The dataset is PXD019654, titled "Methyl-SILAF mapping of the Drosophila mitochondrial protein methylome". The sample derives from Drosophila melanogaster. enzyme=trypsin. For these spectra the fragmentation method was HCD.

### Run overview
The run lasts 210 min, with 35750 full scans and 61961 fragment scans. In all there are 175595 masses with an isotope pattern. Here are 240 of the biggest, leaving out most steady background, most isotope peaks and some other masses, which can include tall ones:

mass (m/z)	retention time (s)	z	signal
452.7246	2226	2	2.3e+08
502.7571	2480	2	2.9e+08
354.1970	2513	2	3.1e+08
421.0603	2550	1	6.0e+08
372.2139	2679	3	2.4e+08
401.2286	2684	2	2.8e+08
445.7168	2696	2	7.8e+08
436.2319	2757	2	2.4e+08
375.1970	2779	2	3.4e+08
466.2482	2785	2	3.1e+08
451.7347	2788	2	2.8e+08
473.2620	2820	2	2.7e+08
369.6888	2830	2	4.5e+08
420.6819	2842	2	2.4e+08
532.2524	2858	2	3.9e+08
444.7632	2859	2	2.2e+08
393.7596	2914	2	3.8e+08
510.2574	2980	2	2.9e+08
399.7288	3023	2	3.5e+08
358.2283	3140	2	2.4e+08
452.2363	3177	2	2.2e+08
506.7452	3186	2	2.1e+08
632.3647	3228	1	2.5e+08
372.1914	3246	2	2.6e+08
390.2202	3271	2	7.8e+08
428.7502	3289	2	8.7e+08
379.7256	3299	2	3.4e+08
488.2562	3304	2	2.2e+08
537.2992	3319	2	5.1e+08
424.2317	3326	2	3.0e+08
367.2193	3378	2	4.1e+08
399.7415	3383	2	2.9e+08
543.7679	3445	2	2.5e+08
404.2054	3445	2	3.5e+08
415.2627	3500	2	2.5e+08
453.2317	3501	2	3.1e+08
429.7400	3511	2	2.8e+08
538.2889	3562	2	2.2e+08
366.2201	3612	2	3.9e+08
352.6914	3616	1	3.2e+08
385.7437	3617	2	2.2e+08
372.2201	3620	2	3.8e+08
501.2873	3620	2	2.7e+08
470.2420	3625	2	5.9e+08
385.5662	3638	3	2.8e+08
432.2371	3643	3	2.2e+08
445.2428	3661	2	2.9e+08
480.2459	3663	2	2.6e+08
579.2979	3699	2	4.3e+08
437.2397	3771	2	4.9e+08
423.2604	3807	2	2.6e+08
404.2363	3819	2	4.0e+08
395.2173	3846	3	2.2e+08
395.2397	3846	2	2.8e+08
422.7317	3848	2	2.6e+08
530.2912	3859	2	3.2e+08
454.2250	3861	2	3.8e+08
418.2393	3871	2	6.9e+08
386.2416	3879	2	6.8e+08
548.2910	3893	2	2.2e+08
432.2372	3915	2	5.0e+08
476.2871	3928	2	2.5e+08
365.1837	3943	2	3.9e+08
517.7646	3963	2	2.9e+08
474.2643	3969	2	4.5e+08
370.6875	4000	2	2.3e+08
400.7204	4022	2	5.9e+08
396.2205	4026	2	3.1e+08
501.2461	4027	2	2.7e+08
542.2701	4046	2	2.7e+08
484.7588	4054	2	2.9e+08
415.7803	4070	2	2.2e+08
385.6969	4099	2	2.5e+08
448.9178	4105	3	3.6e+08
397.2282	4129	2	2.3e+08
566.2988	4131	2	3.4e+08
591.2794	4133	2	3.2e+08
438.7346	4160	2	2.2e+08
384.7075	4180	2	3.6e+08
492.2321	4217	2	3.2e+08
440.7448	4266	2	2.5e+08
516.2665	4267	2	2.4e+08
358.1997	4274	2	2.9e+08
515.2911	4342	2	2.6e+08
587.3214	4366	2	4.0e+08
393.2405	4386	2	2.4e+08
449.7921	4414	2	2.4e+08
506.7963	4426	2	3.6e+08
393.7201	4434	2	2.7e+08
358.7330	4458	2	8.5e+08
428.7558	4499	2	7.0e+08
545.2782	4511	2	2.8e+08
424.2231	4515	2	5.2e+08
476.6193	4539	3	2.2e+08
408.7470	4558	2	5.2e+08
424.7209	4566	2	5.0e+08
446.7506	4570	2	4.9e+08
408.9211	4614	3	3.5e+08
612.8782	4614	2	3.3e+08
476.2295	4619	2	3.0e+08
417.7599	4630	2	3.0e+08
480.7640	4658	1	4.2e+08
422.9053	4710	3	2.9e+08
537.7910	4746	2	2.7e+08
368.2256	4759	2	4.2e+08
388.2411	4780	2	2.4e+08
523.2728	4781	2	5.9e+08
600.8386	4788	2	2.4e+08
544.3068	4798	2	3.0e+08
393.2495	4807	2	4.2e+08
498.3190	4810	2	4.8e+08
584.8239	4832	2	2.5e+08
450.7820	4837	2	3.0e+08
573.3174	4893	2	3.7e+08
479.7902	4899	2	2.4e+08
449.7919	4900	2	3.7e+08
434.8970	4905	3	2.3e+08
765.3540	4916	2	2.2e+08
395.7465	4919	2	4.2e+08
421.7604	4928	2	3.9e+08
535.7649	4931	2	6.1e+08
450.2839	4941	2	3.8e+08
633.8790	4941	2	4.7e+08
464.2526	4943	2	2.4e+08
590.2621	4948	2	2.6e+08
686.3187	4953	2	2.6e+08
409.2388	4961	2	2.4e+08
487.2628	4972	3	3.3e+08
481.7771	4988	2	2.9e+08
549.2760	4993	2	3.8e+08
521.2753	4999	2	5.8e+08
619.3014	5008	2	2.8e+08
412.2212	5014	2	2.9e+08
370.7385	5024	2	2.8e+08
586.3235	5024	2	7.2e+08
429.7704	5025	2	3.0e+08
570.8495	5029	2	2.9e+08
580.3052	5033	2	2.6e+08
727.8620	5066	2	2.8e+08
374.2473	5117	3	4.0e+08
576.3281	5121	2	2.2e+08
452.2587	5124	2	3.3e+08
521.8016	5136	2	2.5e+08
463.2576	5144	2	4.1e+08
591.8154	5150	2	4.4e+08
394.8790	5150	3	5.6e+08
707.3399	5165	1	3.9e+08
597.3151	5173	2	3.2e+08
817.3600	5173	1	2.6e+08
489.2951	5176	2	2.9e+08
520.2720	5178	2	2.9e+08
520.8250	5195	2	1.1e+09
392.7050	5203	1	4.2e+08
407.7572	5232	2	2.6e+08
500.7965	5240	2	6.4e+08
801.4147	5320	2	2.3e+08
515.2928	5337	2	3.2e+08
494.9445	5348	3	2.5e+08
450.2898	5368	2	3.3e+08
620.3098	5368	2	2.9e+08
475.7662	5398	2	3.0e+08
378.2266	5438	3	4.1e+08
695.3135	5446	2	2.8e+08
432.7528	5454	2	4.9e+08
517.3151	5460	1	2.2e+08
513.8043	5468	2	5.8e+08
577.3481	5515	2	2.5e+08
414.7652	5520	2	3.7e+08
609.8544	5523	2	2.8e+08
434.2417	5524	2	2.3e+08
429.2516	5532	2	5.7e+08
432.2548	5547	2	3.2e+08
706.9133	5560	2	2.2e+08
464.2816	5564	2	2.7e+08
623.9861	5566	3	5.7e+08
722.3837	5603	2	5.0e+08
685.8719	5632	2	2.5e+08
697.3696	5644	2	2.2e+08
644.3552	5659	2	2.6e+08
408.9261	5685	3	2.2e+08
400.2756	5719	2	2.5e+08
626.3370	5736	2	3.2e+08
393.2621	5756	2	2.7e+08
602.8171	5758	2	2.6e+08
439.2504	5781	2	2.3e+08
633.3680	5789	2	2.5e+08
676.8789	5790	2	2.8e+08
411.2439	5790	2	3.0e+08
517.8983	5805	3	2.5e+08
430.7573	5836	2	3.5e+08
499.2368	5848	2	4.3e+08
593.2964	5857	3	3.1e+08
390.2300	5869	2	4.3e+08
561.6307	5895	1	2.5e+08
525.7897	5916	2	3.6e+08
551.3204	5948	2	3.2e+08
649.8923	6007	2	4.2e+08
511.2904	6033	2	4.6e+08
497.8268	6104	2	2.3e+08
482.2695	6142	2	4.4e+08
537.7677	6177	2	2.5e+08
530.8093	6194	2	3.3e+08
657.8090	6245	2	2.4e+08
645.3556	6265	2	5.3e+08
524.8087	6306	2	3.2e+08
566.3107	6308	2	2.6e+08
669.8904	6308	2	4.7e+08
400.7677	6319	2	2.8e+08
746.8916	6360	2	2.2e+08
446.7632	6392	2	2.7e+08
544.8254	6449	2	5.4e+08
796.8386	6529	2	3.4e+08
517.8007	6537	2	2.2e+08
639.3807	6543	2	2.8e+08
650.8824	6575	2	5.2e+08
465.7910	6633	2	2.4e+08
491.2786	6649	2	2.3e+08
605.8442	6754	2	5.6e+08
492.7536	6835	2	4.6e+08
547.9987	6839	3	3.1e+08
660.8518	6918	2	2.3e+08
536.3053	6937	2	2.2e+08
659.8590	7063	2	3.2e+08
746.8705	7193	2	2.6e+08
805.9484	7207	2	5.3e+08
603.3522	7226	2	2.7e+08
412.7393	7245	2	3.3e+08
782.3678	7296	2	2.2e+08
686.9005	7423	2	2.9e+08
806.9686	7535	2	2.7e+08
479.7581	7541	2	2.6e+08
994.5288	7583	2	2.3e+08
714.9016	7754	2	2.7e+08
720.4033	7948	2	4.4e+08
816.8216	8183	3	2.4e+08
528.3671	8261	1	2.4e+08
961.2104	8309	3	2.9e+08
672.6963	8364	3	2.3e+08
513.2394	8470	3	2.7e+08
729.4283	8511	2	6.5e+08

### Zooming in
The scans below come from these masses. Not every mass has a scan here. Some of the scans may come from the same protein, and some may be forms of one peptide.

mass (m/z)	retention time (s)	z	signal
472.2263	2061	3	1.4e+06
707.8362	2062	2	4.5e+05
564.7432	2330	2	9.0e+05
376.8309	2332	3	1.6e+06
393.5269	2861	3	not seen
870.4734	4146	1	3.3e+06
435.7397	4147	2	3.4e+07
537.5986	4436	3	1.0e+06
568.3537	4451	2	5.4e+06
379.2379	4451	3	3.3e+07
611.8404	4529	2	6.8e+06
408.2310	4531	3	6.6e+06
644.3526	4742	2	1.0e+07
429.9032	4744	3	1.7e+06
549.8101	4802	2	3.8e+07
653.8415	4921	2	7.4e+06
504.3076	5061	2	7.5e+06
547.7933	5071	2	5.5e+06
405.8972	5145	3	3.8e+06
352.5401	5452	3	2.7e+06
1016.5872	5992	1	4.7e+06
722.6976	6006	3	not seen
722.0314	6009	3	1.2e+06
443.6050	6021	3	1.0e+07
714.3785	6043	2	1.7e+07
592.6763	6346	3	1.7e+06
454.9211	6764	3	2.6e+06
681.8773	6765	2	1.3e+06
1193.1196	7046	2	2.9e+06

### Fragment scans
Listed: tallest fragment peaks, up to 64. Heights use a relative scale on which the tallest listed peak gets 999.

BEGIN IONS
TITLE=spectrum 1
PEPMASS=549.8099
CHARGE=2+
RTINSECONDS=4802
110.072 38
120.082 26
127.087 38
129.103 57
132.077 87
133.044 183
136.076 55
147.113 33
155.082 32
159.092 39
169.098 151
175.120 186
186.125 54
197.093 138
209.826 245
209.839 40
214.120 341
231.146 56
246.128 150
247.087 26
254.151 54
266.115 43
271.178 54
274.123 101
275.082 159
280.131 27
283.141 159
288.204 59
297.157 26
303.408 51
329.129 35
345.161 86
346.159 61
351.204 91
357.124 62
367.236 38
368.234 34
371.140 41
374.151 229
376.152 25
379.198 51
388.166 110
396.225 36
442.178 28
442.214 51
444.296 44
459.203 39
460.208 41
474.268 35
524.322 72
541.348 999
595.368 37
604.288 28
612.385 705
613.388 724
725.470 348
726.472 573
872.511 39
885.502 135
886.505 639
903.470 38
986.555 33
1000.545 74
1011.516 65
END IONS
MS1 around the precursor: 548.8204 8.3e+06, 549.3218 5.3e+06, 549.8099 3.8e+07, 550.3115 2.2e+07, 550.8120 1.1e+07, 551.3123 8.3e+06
Best hit: VNC(cam)LAPGVIR - 0.99
Annotation: 175.120 is y1, 288.204 is y2, 444.296 is y4, 541.348 is y5, 271.178 is y5^2, 612.385 is y6, 725.470 is y7, 885.502 is y8, 214.120 is b2, 374.151 is b3, 524.322 is y5-NH3, 197.093 is b2-NH3, 357.124 is b3-NH3, 186.125 is a2, 346.159 is a3, 127.087 is internal-PG-CO, 155.082 is internal-PG, 169.098 is internal-AP, 246.128 is internal-C(cam)L-CO, 247.087 is internal-NC(cam)-CO, 254.151 is internal-PGV, 274.123 is internal-C(cam)L, 275.082 is internal-NC(cam), 345.161 is internal-C(cam)LA, 367.236 is internal-PGVI, 388.166 is internal-NC(cam)L, 442.214 is internal-C(cam)LAP, 459.203 is internal-NC(cam)LA, 133.044 is imm(C(cam))

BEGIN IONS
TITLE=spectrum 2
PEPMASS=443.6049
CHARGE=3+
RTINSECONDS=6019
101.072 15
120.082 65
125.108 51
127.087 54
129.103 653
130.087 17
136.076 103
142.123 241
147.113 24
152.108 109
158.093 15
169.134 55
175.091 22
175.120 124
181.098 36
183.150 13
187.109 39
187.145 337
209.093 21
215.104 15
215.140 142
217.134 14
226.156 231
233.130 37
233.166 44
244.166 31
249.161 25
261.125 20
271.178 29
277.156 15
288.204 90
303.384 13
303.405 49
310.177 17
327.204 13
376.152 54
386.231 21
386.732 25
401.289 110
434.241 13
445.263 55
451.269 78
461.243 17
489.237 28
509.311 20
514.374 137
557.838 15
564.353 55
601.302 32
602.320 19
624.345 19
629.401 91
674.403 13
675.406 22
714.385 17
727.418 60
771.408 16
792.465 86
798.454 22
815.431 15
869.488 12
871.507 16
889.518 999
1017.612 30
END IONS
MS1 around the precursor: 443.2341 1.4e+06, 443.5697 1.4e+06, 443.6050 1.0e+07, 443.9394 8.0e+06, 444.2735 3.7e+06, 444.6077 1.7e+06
Best hit: LTPKPYDIILR - 0.99
Annotation: 175.120 is y1, 288.204 is y2, 401.289 is y3, 514.374 is y4, 629.401 is y5, 792.465 is y6, 889.518 is y7, 445.263 is y7^2, 1017.612 is y8, 509.311 is y8^2, 557.838 is y9^2, 215.140 is b2, 815.431 is b7, 158.093 is y1-NH3, 271.178 is y2-NH3, 871.507 is y7-H2O, 187.145 is a2, 226.156 is internal-PK, 233.130 is internal-PY-CO, 261.125 is internal-PY, 327.204 is internal-TPK, 376.152 is internal-PYD, 489.237 is internal-PYDI, 601.302 is internal-PKPYD, 602.320 is internal-PYDII, 714.385 is internal-PKPYDI, 136.076 is imm(Y)

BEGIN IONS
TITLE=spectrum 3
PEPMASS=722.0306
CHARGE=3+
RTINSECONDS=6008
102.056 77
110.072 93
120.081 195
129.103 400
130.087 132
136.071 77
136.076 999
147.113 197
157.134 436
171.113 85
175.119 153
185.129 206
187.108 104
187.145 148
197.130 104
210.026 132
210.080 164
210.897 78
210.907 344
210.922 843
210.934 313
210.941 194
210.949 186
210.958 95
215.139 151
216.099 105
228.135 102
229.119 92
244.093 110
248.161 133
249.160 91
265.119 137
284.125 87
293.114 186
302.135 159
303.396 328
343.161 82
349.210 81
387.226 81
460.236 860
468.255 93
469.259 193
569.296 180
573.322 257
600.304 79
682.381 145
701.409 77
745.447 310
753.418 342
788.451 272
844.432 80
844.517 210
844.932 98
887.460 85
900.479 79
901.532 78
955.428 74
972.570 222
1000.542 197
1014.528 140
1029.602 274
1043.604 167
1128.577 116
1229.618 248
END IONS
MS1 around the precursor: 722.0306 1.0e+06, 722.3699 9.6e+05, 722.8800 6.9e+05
Best hit: ALYENESANEAALSKIPMGR - 0.99
Annotation: 175.119 is y1, 460.236 is y4, 573.322 is y5, 701.409 is y6, 788.451 is y7, 901.532 is y8, 972.570 is y9, 1043.604 is y10, 844.432 is y16^2, 185.129 is b2, 157.134 is a2, 102.056 is imm(E), 136.076 is imm(Y), 844.932 is y16^2 M+1
Apparently also in the isolation window: VSDLGQVGEVVITK/2 at m/z 722.41, with 147.113 is y1, 187.108 is b2, 248.161 is y2, 302.135 is b3, 600.304 is b6, 745.447 is y7, 844.517 is y8, 1029.602 is y10

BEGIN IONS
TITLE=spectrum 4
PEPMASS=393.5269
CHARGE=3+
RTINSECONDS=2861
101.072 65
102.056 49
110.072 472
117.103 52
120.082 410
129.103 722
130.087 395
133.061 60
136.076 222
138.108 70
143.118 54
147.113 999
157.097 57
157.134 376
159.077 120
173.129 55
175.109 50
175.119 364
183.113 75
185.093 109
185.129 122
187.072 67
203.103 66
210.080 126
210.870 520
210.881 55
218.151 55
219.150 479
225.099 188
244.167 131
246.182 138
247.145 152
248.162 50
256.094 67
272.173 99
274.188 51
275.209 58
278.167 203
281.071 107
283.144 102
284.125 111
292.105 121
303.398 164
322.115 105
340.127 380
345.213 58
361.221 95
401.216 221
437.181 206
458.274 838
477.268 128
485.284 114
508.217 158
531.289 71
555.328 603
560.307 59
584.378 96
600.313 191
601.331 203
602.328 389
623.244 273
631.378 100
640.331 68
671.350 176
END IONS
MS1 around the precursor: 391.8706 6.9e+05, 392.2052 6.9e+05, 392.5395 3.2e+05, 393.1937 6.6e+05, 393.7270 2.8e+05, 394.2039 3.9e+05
Best hit: HSDPADPPSVR with an M+1 precursor - 0.99
Annotation: 175.119 is y1, 274.188 is y2, 361.221 is y3, 458.274 is y4, 555.328 is y5, 278.167 is y5^2, 225.099 is b2, 340.127 is b3, 437.181 is b4, 508.217 is b5, 623.244 is b6, 322.115 is b3-H2O, 284.125 is internal-DPA, 110.072 is imm(H)

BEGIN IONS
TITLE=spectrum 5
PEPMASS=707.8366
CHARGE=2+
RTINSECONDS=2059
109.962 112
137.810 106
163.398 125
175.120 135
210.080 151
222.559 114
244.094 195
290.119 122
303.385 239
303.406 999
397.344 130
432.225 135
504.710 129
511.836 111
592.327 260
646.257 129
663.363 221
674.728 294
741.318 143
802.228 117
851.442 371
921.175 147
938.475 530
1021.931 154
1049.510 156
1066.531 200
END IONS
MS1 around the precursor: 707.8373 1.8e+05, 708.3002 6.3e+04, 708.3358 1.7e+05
Best hit: SSSSQSSTAGTMKR - 0.90
Annotation: 175.120 is y1, 592.327 is y5, 663.363 is y6, 851.442 is y8, 938.475 is y9, 1066.531 is y10, 1049.510 is y10-NH3, 244.094 is b3-H2O, 290.119 is internal-GTM

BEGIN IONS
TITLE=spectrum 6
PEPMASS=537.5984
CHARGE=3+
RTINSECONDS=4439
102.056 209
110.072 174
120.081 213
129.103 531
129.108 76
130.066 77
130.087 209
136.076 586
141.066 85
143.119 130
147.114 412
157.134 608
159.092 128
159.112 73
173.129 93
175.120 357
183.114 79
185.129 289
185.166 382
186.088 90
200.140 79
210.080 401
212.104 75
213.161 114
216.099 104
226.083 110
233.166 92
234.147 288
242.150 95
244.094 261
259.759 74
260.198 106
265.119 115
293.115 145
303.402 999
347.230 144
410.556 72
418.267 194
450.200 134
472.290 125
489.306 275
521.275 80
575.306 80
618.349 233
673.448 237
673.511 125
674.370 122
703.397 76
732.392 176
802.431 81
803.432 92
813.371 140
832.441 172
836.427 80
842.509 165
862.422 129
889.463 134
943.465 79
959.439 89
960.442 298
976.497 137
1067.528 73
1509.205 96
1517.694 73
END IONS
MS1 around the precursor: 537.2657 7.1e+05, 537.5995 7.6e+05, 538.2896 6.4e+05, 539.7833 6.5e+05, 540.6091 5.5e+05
Best hit: ALYENESANEAALSK with an M+1 precursor - 0.98
Annotation: 147.114 is y1, 234.147 is y2, 347.230 is y3, 418.267 is y4, 489.306 is y5, 618.349 is y6, 732.392 is y7, 803.432 is y8, 185.129 is b2, 129.103 is y1-H2O, 130.087 is y1-NH3, 157.134 is a2, 102.056 is imm(E), 136.076 is imm(Y)

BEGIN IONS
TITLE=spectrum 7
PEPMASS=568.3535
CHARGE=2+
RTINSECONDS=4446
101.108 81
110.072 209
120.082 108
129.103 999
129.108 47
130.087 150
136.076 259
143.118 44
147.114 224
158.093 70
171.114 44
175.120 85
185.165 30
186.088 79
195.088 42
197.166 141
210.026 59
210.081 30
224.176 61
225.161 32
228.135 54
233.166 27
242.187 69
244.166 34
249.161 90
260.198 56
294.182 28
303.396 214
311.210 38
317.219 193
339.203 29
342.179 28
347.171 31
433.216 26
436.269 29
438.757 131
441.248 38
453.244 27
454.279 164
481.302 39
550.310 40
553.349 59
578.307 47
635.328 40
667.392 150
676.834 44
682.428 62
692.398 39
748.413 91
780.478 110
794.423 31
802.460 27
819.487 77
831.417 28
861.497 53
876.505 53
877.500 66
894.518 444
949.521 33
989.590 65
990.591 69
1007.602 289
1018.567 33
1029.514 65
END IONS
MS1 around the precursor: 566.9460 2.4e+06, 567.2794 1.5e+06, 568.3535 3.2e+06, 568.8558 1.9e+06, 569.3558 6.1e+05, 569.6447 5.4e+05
Best hit: KLNLNVHGLK - 0.99
Annotation: 147.114 is y1, 260.198 is y2, 317.219 is y3, 454.279 is y4, 553.349 is y5, 667.392 is y6, 780.478 is y7, 894.518 is y8, 1007.602 is y9, 242.187 is b2, 682.428 is b6, 819.487 is b7, 876.505 is b8, 438.757 is b8^2, 989.590 is b9, 129.103 is y1-H2O, 130.087 is y1-NH3, 436.269 is y4-H2O, 877.500 is y8-NH3, 224.176 is b2-H2O, 225.161 is b2-NH3, 339.203 is b3-NH3, 802.460 is b7-NH3, 101.108 is a1, 143.118 is internal-GL-CO, 171.114 is internal-GL, 195.088 is internal-HG, 228.135 is internal-LN, 342.179 is internal-NLN, 441.248 is internal-NLNV, 110.072 is imm(H), 990.591 is b9 M+1

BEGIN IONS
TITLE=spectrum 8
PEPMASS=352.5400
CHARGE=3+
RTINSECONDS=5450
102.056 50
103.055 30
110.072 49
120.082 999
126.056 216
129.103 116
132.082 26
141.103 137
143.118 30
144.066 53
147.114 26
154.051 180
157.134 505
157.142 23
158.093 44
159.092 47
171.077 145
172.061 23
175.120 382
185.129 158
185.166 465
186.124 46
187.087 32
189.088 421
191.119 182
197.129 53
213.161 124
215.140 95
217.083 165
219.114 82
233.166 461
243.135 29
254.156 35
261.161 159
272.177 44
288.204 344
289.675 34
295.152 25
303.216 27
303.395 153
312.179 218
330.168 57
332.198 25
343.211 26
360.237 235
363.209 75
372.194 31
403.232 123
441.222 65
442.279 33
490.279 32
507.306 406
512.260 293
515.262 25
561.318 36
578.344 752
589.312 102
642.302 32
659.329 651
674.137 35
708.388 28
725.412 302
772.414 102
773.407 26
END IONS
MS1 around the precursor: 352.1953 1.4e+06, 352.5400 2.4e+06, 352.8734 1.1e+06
Best hit: ALVIFAEHR - 0.99
Annotation: 175.120 is y1, 312.179 is y2, 441.222 is y3, 512.260 is y4, 659.329 is y5, 330.168 is y5^2, 772.414 is y6, 185.129 is b2, 158.093 is y1-NH3, 295.152 is y2-NH3, 642.302 is y5-NH3, 157.134 is a2, 332.198 is internal-IFA, 102.056 is imm(E), 110.072 is imm(H), 120.082 is imm(F)
Apparently also in the isolation window: SELFAFGKR/3 at m/z 352.19, with 217.083 is b2, 303.216 is y2, 360.237 is y3, 507.306 is y4, 578.344 is y5, 725.412 is y6

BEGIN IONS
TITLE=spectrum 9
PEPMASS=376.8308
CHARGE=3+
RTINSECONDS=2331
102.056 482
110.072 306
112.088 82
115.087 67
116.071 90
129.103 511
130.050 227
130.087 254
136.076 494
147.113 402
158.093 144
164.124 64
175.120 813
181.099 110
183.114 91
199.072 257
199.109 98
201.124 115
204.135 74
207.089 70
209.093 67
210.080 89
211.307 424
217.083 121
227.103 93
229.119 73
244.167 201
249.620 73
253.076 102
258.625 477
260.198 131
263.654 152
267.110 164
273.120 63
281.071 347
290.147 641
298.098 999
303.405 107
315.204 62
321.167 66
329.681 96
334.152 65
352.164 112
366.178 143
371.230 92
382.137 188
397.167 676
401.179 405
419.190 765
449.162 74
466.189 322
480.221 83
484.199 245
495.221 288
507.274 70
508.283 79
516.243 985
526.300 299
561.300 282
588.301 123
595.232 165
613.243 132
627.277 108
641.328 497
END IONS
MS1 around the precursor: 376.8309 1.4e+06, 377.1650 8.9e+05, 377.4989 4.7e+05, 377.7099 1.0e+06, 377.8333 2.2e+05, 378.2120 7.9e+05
Best hit: C(cam)HVSEPEDR - 0.99
Annotation: 175.120 is y1, 290.147 is y2, 419.190 is y3, 516.243 is y4, 258.625 is y4^2, 298.098 is b2, 397.167 is b3, 484.199 is b4, 613.243 is b5, 158.093 is y1-NH3, 273.120 is y2-NH3, 401.179 is y3-H2O, 249.620 is y4-H2O^2, 627.277 is y5-H2O, 466.189 is b4-H2O, 595.232 is b5-H2O, 199.072 is internal-SE-H2O, 199.109 is internal-EP-CO, 209.093 is internal-EP-H2O, 217.083 is internal-SE, 227.103 is internal-EP, 102.056 is imm(E), 110.072 is imm(H), 112.088 is imm(R-NH3)

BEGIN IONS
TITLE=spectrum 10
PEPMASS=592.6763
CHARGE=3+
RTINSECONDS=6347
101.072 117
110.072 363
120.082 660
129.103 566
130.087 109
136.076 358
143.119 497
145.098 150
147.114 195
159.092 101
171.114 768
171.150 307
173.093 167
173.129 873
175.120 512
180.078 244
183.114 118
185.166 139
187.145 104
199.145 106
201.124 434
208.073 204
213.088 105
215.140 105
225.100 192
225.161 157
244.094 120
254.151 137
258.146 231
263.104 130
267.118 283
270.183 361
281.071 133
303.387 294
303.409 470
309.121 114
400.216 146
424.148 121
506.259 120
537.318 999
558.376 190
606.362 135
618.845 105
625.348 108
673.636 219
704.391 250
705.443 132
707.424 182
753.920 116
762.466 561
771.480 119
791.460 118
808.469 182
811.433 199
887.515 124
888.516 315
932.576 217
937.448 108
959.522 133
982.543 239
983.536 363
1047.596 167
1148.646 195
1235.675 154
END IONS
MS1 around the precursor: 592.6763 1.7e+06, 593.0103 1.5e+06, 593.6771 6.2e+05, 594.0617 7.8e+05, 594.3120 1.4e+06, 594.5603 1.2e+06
Best hit: VAVVTASTDGIGFAIAKR - 0.99
Annotation: 175.120 is y1, 558.376 is y5, 705.443 is y6, 762.466 is y7, 932.576 is y9, 1047.596 is y10, 1148.646 is y11, 1235.675 is y12, 704.391 is y14^2, 753.920 is y15^2, 171.114 is b2, 270.183 is b3, 143.119 is a2, 120.082 is imm(F)

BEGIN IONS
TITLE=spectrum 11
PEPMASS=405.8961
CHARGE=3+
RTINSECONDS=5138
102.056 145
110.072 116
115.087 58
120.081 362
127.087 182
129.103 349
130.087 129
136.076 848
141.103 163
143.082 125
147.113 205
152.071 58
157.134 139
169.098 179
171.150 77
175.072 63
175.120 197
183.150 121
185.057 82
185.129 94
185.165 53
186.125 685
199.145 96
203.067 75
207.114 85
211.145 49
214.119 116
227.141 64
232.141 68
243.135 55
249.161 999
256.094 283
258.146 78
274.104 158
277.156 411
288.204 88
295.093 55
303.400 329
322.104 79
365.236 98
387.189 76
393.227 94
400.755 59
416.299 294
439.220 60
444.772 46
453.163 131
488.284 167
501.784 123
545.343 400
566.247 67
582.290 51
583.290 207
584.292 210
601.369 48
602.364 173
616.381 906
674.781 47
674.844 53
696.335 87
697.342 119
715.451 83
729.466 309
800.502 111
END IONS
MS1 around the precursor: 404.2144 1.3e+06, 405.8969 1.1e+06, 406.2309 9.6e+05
Best hit: NVDSALAELRK - 0.99
Annotation: 147.113 is y1, 416.299 is y3, 545.343 is y4, 616.381 is y5, 729.466 is y6, 365.236 is y6^2, 800.502 is y7, 400.755 is y7^2, 501.784 is y9^2, 214.119 is b2, 129.103 is y1-H2O, 130.087 is y1-NH3, 582.290 is b6-H2O, 186.125 is a2, 256.094 is internal-DSA-H2O, 274.104 is internal-DSA, 387.189 is internal-DSAL, 102.056 is imm(E)

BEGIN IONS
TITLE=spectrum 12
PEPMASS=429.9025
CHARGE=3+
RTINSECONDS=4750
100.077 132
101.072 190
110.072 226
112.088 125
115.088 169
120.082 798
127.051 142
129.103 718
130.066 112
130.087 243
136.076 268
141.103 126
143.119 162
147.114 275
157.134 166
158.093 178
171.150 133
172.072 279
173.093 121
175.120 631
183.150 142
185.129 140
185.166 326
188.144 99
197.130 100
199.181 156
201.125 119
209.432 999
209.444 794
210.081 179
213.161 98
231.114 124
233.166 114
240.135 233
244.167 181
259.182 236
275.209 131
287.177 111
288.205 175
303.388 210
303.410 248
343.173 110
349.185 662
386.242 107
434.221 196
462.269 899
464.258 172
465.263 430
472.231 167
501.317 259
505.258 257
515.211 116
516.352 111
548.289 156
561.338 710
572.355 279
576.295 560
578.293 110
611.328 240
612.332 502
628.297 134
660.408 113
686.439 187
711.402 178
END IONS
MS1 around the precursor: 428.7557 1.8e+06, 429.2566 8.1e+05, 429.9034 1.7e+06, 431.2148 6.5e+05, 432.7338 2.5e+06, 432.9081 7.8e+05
Best hit: LAEDGAAVVISSR - 0.99
Annotation: 175.120 is y1, 349.185 is y3, 462.269 is y4, 561.338 is y5, 660.408 is y6, 185.129 is b2, 628.297 is b7, 158.093 is y1-NH3, 157.134 is a2, 112.088 is imm(R-NH3)

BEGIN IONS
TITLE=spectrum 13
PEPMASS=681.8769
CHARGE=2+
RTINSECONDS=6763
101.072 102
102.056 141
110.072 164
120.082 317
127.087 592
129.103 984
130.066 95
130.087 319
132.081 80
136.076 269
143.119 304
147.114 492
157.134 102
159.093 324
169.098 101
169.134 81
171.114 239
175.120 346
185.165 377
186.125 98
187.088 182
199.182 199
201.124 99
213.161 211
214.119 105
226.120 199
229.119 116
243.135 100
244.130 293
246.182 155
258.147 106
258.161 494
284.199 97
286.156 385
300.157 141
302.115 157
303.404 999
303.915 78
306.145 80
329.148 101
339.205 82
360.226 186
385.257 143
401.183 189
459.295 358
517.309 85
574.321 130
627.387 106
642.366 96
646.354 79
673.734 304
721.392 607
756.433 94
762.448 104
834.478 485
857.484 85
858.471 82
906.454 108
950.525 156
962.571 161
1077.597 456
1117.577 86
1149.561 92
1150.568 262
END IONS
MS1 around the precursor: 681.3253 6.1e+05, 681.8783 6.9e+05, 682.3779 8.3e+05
Best hit: VWDKIFDVNVK - 0.99
Annotation: 147.114 is y1, 246.182 is y2, 360.226 is y3, 459.295 is y4, 574.321 is y5, 721.392 is y6, 834.478 is y7, 962.571 is y8, 1077.597 is y9, 286.156 is b2, 401.183 is b3, 642.366 is b5, 1117.577 is b9, 129.103 is y1-H2O, 130.087 is y1-NH3, 258.161 is a2, 329.148 is internal-DVN, 120.082 is imm(F), 159.093 is imm(W)

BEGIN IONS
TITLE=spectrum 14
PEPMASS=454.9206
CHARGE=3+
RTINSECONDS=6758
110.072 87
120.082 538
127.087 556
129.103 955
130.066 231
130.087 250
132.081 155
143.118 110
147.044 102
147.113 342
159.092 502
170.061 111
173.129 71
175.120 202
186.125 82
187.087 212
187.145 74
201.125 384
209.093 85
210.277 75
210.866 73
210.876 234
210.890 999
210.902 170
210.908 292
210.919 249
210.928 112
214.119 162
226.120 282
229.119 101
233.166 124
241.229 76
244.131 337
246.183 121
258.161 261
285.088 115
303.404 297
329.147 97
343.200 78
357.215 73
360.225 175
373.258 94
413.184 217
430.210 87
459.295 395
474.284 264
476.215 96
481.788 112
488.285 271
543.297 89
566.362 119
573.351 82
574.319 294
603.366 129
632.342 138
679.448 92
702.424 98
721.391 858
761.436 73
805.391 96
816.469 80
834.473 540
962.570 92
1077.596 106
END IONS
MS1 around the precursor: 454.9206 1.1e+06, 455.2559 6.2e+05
Same neutral mass as scan 13, at another charge and at about the same time. Recurring here: that scan's y2, y3, y4, y5, y6, y7, y8 and y9.
Best hit: VWDKIFDVNVK - 0.99
Annotation: 147.113 is y1, 246.183 is y2, 360.225 is y3, 459.295 is y4, 574.319 is y5, 721.391 is y6, 834.473 is y7, 962.570 is y8, 481.788 is y8^2, 1077.596 is y9, 632.342 is y10^2, 129.103 is y1-H2O, 130.087 is y1-NH3, 343.200 is y3-NH3, 816.469 is y7-H2O, 258.161 is a2, 329.147 is internal-DVN, 357.215 is internal-DKI, 430.210 is internal-WDK, 476.215 is internal-FDVN, 543.297 is internal-WDKI, 120.082 is imm(F), 159.092 is imm(W)

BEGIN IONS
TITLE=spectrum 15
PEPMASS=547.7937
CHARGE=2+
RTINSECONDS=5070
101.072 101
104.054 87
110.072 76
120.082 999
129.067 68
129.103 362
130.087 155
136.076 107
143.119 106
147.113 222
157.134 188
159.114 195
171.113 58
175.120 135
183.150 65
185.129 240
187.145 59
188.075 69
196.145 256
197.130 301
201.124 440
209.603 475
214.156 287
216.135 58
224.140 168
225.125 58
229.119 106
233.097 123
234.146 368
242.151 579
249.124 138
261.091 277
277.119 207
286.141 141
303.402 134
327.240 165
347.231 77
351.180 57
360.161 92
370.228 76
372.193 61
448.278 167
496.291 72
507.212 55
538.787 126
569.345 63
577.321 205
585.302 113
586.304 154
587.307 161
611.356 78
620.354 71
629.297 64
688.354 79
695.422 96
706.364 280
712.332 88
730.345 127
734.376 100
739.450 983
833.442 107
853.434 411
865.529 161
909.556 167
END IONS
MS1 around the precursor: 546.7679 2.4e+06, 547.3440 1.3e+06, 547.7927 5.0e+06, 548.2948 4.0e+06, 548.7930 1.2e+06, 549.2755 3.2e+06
Best hit: QLFEETISK - 0.99
Annotation: 147.113 is y1, 234.146 is y2, 347.231 is y3, 448.278 is y4, 577.321 is y5, 706.364 is y6, 853.434 is y7, 242.151 is b2, 129.103 is y1-H2O, 130.087 is y1-NH3, 216.135 is y2-H2O, 688.354 is y6-H2O, 224.140 is b2-H2O, 225.125 is b2-NH3, 372.193 is b3-NH3, 629.297 is b5-H2O, 730.345 is b6-H2O, 101.072 is a1, 214.156 is a2, 538.787 is p-H2O^2, 507.212 is internal-FEET, 120.082 is imm(F)

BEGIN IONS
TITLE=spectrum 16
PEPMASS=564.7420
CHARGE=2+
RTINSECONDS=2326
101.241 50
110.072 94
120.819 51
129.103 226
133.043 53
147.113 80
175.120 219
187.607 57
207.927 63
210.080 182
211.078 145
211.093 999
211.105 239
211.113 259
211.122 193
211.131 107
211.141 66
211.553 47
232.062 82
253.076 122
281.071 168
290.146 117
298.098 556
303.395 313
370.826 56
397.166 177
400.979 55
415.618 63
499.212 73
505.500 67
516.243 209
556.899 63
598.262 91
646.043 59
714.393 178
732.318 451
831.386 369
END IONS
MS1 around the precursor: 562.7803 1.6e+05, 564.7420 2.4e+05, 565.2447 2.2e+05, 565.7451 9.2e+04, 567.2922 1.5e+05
The same neutral mass as scan 9, in a different charge state and at about the same time. The peaks in common include that scan's b2, b3, y1, y2 and y4.
Best hit: C(cam)HVSEPEDR - 0.99
Annotation: 175.120 is y1, 290.146 is y2, 516.243 is y4, 732.318 is y6, 831.386 is y7, 298.098 is b2, 397.166 is b3, 499.212 is y4-NH3, 133.043 is a1, 110.072 is imm(H)

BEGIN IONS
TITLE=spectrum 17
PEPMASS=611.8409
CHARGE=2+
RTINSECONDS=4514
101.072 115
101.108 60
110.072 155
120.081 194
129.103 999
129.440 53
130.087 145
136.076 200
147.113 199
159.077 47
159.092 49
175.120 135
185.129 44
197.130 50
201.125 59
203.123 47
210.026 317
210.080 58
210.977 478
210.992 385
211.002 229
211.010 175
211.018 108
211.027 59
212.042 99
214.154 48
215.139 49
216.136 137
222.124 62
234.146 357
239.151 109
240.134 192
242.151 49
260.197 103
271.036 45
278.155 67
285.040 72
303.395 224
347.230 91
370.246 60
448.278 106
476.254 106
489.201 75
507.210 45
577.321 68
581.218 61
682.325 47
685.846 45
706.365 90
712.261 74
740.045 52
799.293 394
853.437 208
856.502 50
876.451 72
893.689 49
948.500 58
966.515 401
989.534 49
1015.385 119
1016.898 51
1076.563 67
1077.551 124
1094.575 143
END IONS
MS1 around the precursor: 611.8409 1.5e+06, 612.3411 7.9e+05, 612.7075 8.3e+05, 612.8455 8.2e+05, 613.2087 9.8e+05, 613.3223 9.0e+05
Against scan 15, this peptide measures about 128.09 Da heavier. Shared peaks include that scan's y1, y2, y3, y4, y5, y6 and y7. Moved by the same mass: that scan's b2 to 370.246 (b3 here).
Best hit: KQLFEETISK - 0.99
Annotation: 147.113 is y1, 234.146 is y2, 347.230 is y3, 448.278 is y4, 577.321 is y5, 706.365 is y6, 853.437 is y7, 966.515 is y8, 1094.575 is y9, 370.246 is b3, 876.451 is b7, 989.534 is b8, 1076.563 is b9, 129.103 is y1-H2O, 130.087 is y1-NH3, 216.136 is y2-H2O, 948.500 is y8-H2O, 1077.551 is y9-NH3, 239.151 is b2-H2O, 240.134 is b2-NH3, 101.108 is a1, 507.210 is internal-FEET, 101.072 is imm(Q), 120.081 is imm(F)

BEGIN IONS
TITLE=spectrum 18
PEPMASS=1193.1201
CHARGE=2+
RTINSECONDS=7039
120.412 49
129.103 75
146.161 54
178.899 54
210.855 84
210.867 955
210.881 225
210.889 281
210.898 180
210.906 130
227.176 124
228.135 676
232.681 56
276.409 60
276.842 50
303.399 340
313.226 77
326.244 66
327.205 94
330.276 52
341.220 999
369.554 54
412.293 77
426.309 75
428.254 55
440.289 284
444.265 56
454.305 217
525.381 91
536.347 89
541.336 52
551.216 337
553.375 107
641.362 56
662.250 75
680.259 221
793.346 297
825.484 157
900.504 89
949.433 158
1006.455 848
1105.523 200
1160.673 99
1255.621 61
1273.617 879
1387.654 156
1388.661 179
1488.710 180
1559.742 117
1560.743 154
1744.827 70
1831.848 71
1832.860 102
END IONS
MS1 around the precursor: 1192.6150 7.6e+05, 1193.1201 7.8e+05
Best hit: LNILVSNAATNPAVGGVLEC(cam)DEK with an M+1 precursor - 0.99
Annotation: 551.216 is y4, 680.259 is y5, 793.346 is y6, 949.433 is y8, 1006.455 is y9, 1105.523 is y10, 1273.617 is y12, 1387.654 is y13, 1488.710 is y14, 1559.742 is y15, 1744.827 is y17, 1831.848 is y18, 228.135 is b2, 341.220 is b3, 454.305 is b4, 553.375 is b5, 825.484 is b8, 129.103 is y1-H2O, 662.250 is y5-H2O, 536.347 is b5-NH3, 313.226 is a3, 426.309 is a4, 525.381 is a5, 227.176 is internal-IL, 326.244 is internal-ILV, 327.205 is internal-GGVL, 440.289 is internal-NILV, 1388.661 is y13 M+1, 1560.743 is y15 M+1, 1832.860 is y18 M+1

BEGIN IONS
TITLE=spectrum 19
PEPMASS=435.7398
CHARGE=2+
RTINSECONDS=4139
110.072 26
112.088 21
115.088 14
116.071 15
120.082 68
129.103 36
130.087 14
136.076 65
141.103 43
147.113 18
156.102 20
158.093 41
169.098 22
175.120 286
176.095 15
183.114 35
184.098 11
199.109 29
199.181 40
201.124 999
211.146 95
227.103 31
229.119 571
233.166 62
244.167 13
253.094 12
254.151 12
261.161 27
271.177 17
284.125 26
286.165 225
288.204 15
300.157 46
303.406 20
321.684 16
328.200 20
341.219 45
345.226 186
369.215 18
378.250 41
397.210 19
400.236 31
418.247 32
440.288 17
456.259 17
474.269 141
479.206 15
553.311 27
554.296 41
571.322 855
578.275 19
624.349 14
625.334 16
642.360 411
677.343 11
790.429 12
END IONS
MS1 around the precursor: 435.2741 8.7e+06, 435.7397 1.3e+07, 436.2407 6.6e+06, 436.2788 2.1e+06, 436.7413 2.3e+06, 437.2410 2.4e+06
Best hit: DLAPEGIR - 0.99
Annotation: 175.120 is y1, 288.204 is y2, 345.226 is y3, 474.269 is y4, 571.322 is y5, 286.165 is y5^2, 642.360 is y6, 321.684 is y6^2, 229.119 is b2, 300.157 is b3, 397.210 is b4, 158.093 is y1-NH3, 271.177 is y2-NH3, 328.200 is y3-NH3, 456.259 is y4-H2O, 553.311 is y5-H2O, 554.296 is y5-NH3, 624.349 is y6-H2O, 625.334 is y6-NH3, 201.124 is a2, 369.215 is a4, 141.103 is internal-AP-CO, 169.098 is internal-AP, 199.109 is internal-PE-CO, 227.103 is internal-PE, 284.125 is internal-PEG, 112.088 is imm(R-NH3)

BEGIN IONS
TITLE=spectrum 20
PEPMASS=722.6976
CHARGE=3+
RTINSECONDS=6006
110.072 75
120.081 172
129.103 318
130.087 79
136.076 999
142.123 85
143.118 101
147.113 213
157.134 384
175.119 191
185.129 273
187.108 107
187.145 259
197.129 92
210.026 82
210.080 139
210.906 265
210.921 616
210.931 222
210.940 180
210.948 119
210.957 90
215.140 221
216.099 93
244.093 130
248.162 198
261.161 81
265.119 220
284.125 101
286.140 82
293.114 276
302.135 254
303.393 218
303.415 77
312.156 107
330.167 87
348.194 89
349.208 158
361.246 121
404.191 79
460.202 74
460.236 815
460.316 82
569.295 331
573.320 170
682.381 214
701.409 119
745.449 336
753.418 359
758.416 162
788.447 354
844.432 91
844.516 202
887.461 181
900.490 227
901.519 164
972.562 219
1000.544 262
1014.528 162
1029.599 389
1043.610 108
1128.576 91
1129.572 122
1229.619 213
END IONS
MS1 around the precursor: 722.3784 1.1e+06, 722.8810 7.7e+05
Best hit: ALYENESANEAALSKIPMGR with an M+2 precursor - 0.95
Annotation: 175.119 is y1, 460.236 is y4, 573.320 is y5, 701.409 is y6, 788.447 is y7, 972.562 is y9, 1043.610 is y10, 844.432 is y16^2, 185.129 is b2, 348.194 is b3, 157.134 is a2, 136.076 is imm(Y)

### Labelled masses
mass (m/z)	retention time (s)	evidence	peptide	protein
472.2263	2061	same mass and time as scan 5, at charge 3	SSSSQSSTAGTMKR	Dhrs4
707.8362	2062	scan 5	SSSSQSSTAGTMKR	Dhrs4
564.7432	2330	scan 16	C(cam)HVSEPEDR	Dhrs4
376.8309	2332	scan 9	C(cam)HVSEPEDR	Dhrs4
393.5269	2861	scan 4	HSDPADPPSVR with an M+1 precursor	38C.55
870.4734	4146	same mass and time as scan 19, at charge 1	DLAPEGIR	Dhrs4
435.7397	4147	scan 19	DLAPEGIR	Dhrs4
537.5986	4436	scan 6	ALYENESANEAALSK with an M+1 precursor	Dhrs4
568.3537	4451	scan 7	KLNLNVHGLK	Dhrs4
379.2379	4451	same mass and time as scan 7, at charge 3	KLNLNVHGLK	Dhrs4
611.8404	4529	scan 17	KQLFEETISK	Dhrs4
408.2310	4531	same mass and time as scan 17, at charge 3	KQLFEETISK	Dhrs4
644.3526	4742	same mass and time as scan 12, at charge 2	LAEDGAAVVISSR	Dhrs4
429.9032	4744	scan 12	LAEDGAAVVISSR	Dhrs4
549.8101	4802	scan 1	VNC(cam)LAPGVIR	Dhrs4
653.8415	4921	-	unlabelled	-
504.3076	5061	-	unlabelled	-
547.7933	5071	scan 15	QLFEETISK	Dhrs4
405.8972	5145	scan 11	NVDSALAELRK	Dhrs4
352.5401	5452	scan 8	ALVIFAEHR	38C.55
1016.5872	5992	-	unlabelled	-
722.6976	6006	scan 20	ALYENESANEAALSKIPMGR with an M+2 precursor	Dhrs4
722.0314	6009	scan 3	ALYENESANEAALSKIPMGR	Dhrs4
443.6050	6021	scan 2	LTPKPYDIILR	38C.55
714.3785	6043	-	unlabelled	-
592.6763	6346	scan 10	VAVVTASTDGIGFAIAKR	Dhrs4
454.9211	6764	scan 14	VWDKIFDVNVK	Dhrs4
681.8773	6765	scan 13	VWDKIFDVNVK	Dhrs4
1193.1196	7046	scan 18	LNILVSNAATNPAVGGVLEC(cam)DEK with an M+1 precursor	Dhrs4

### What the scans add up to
- Scans 1, 3, 5, 6, 7, 9, 10, 11, 12, 13, 14, 15, 16, 17, 18, 19 and 20: 14 peptides of Dehydrogenase/reductase 4 (Dhrs4, Q9VRJ4). These scans cover residues 55-68, 73-103, 107-145, 149-182, 238-255 and 261-280 of its 317 residues.
- Scans 2, 4 and 8: 3 peptides of Lysosomal Pro-X carboxypeptidase (38C.55, Q9VIM0). These scans cover residues 104-112, 387-397 and 448-458 of its 475 residues.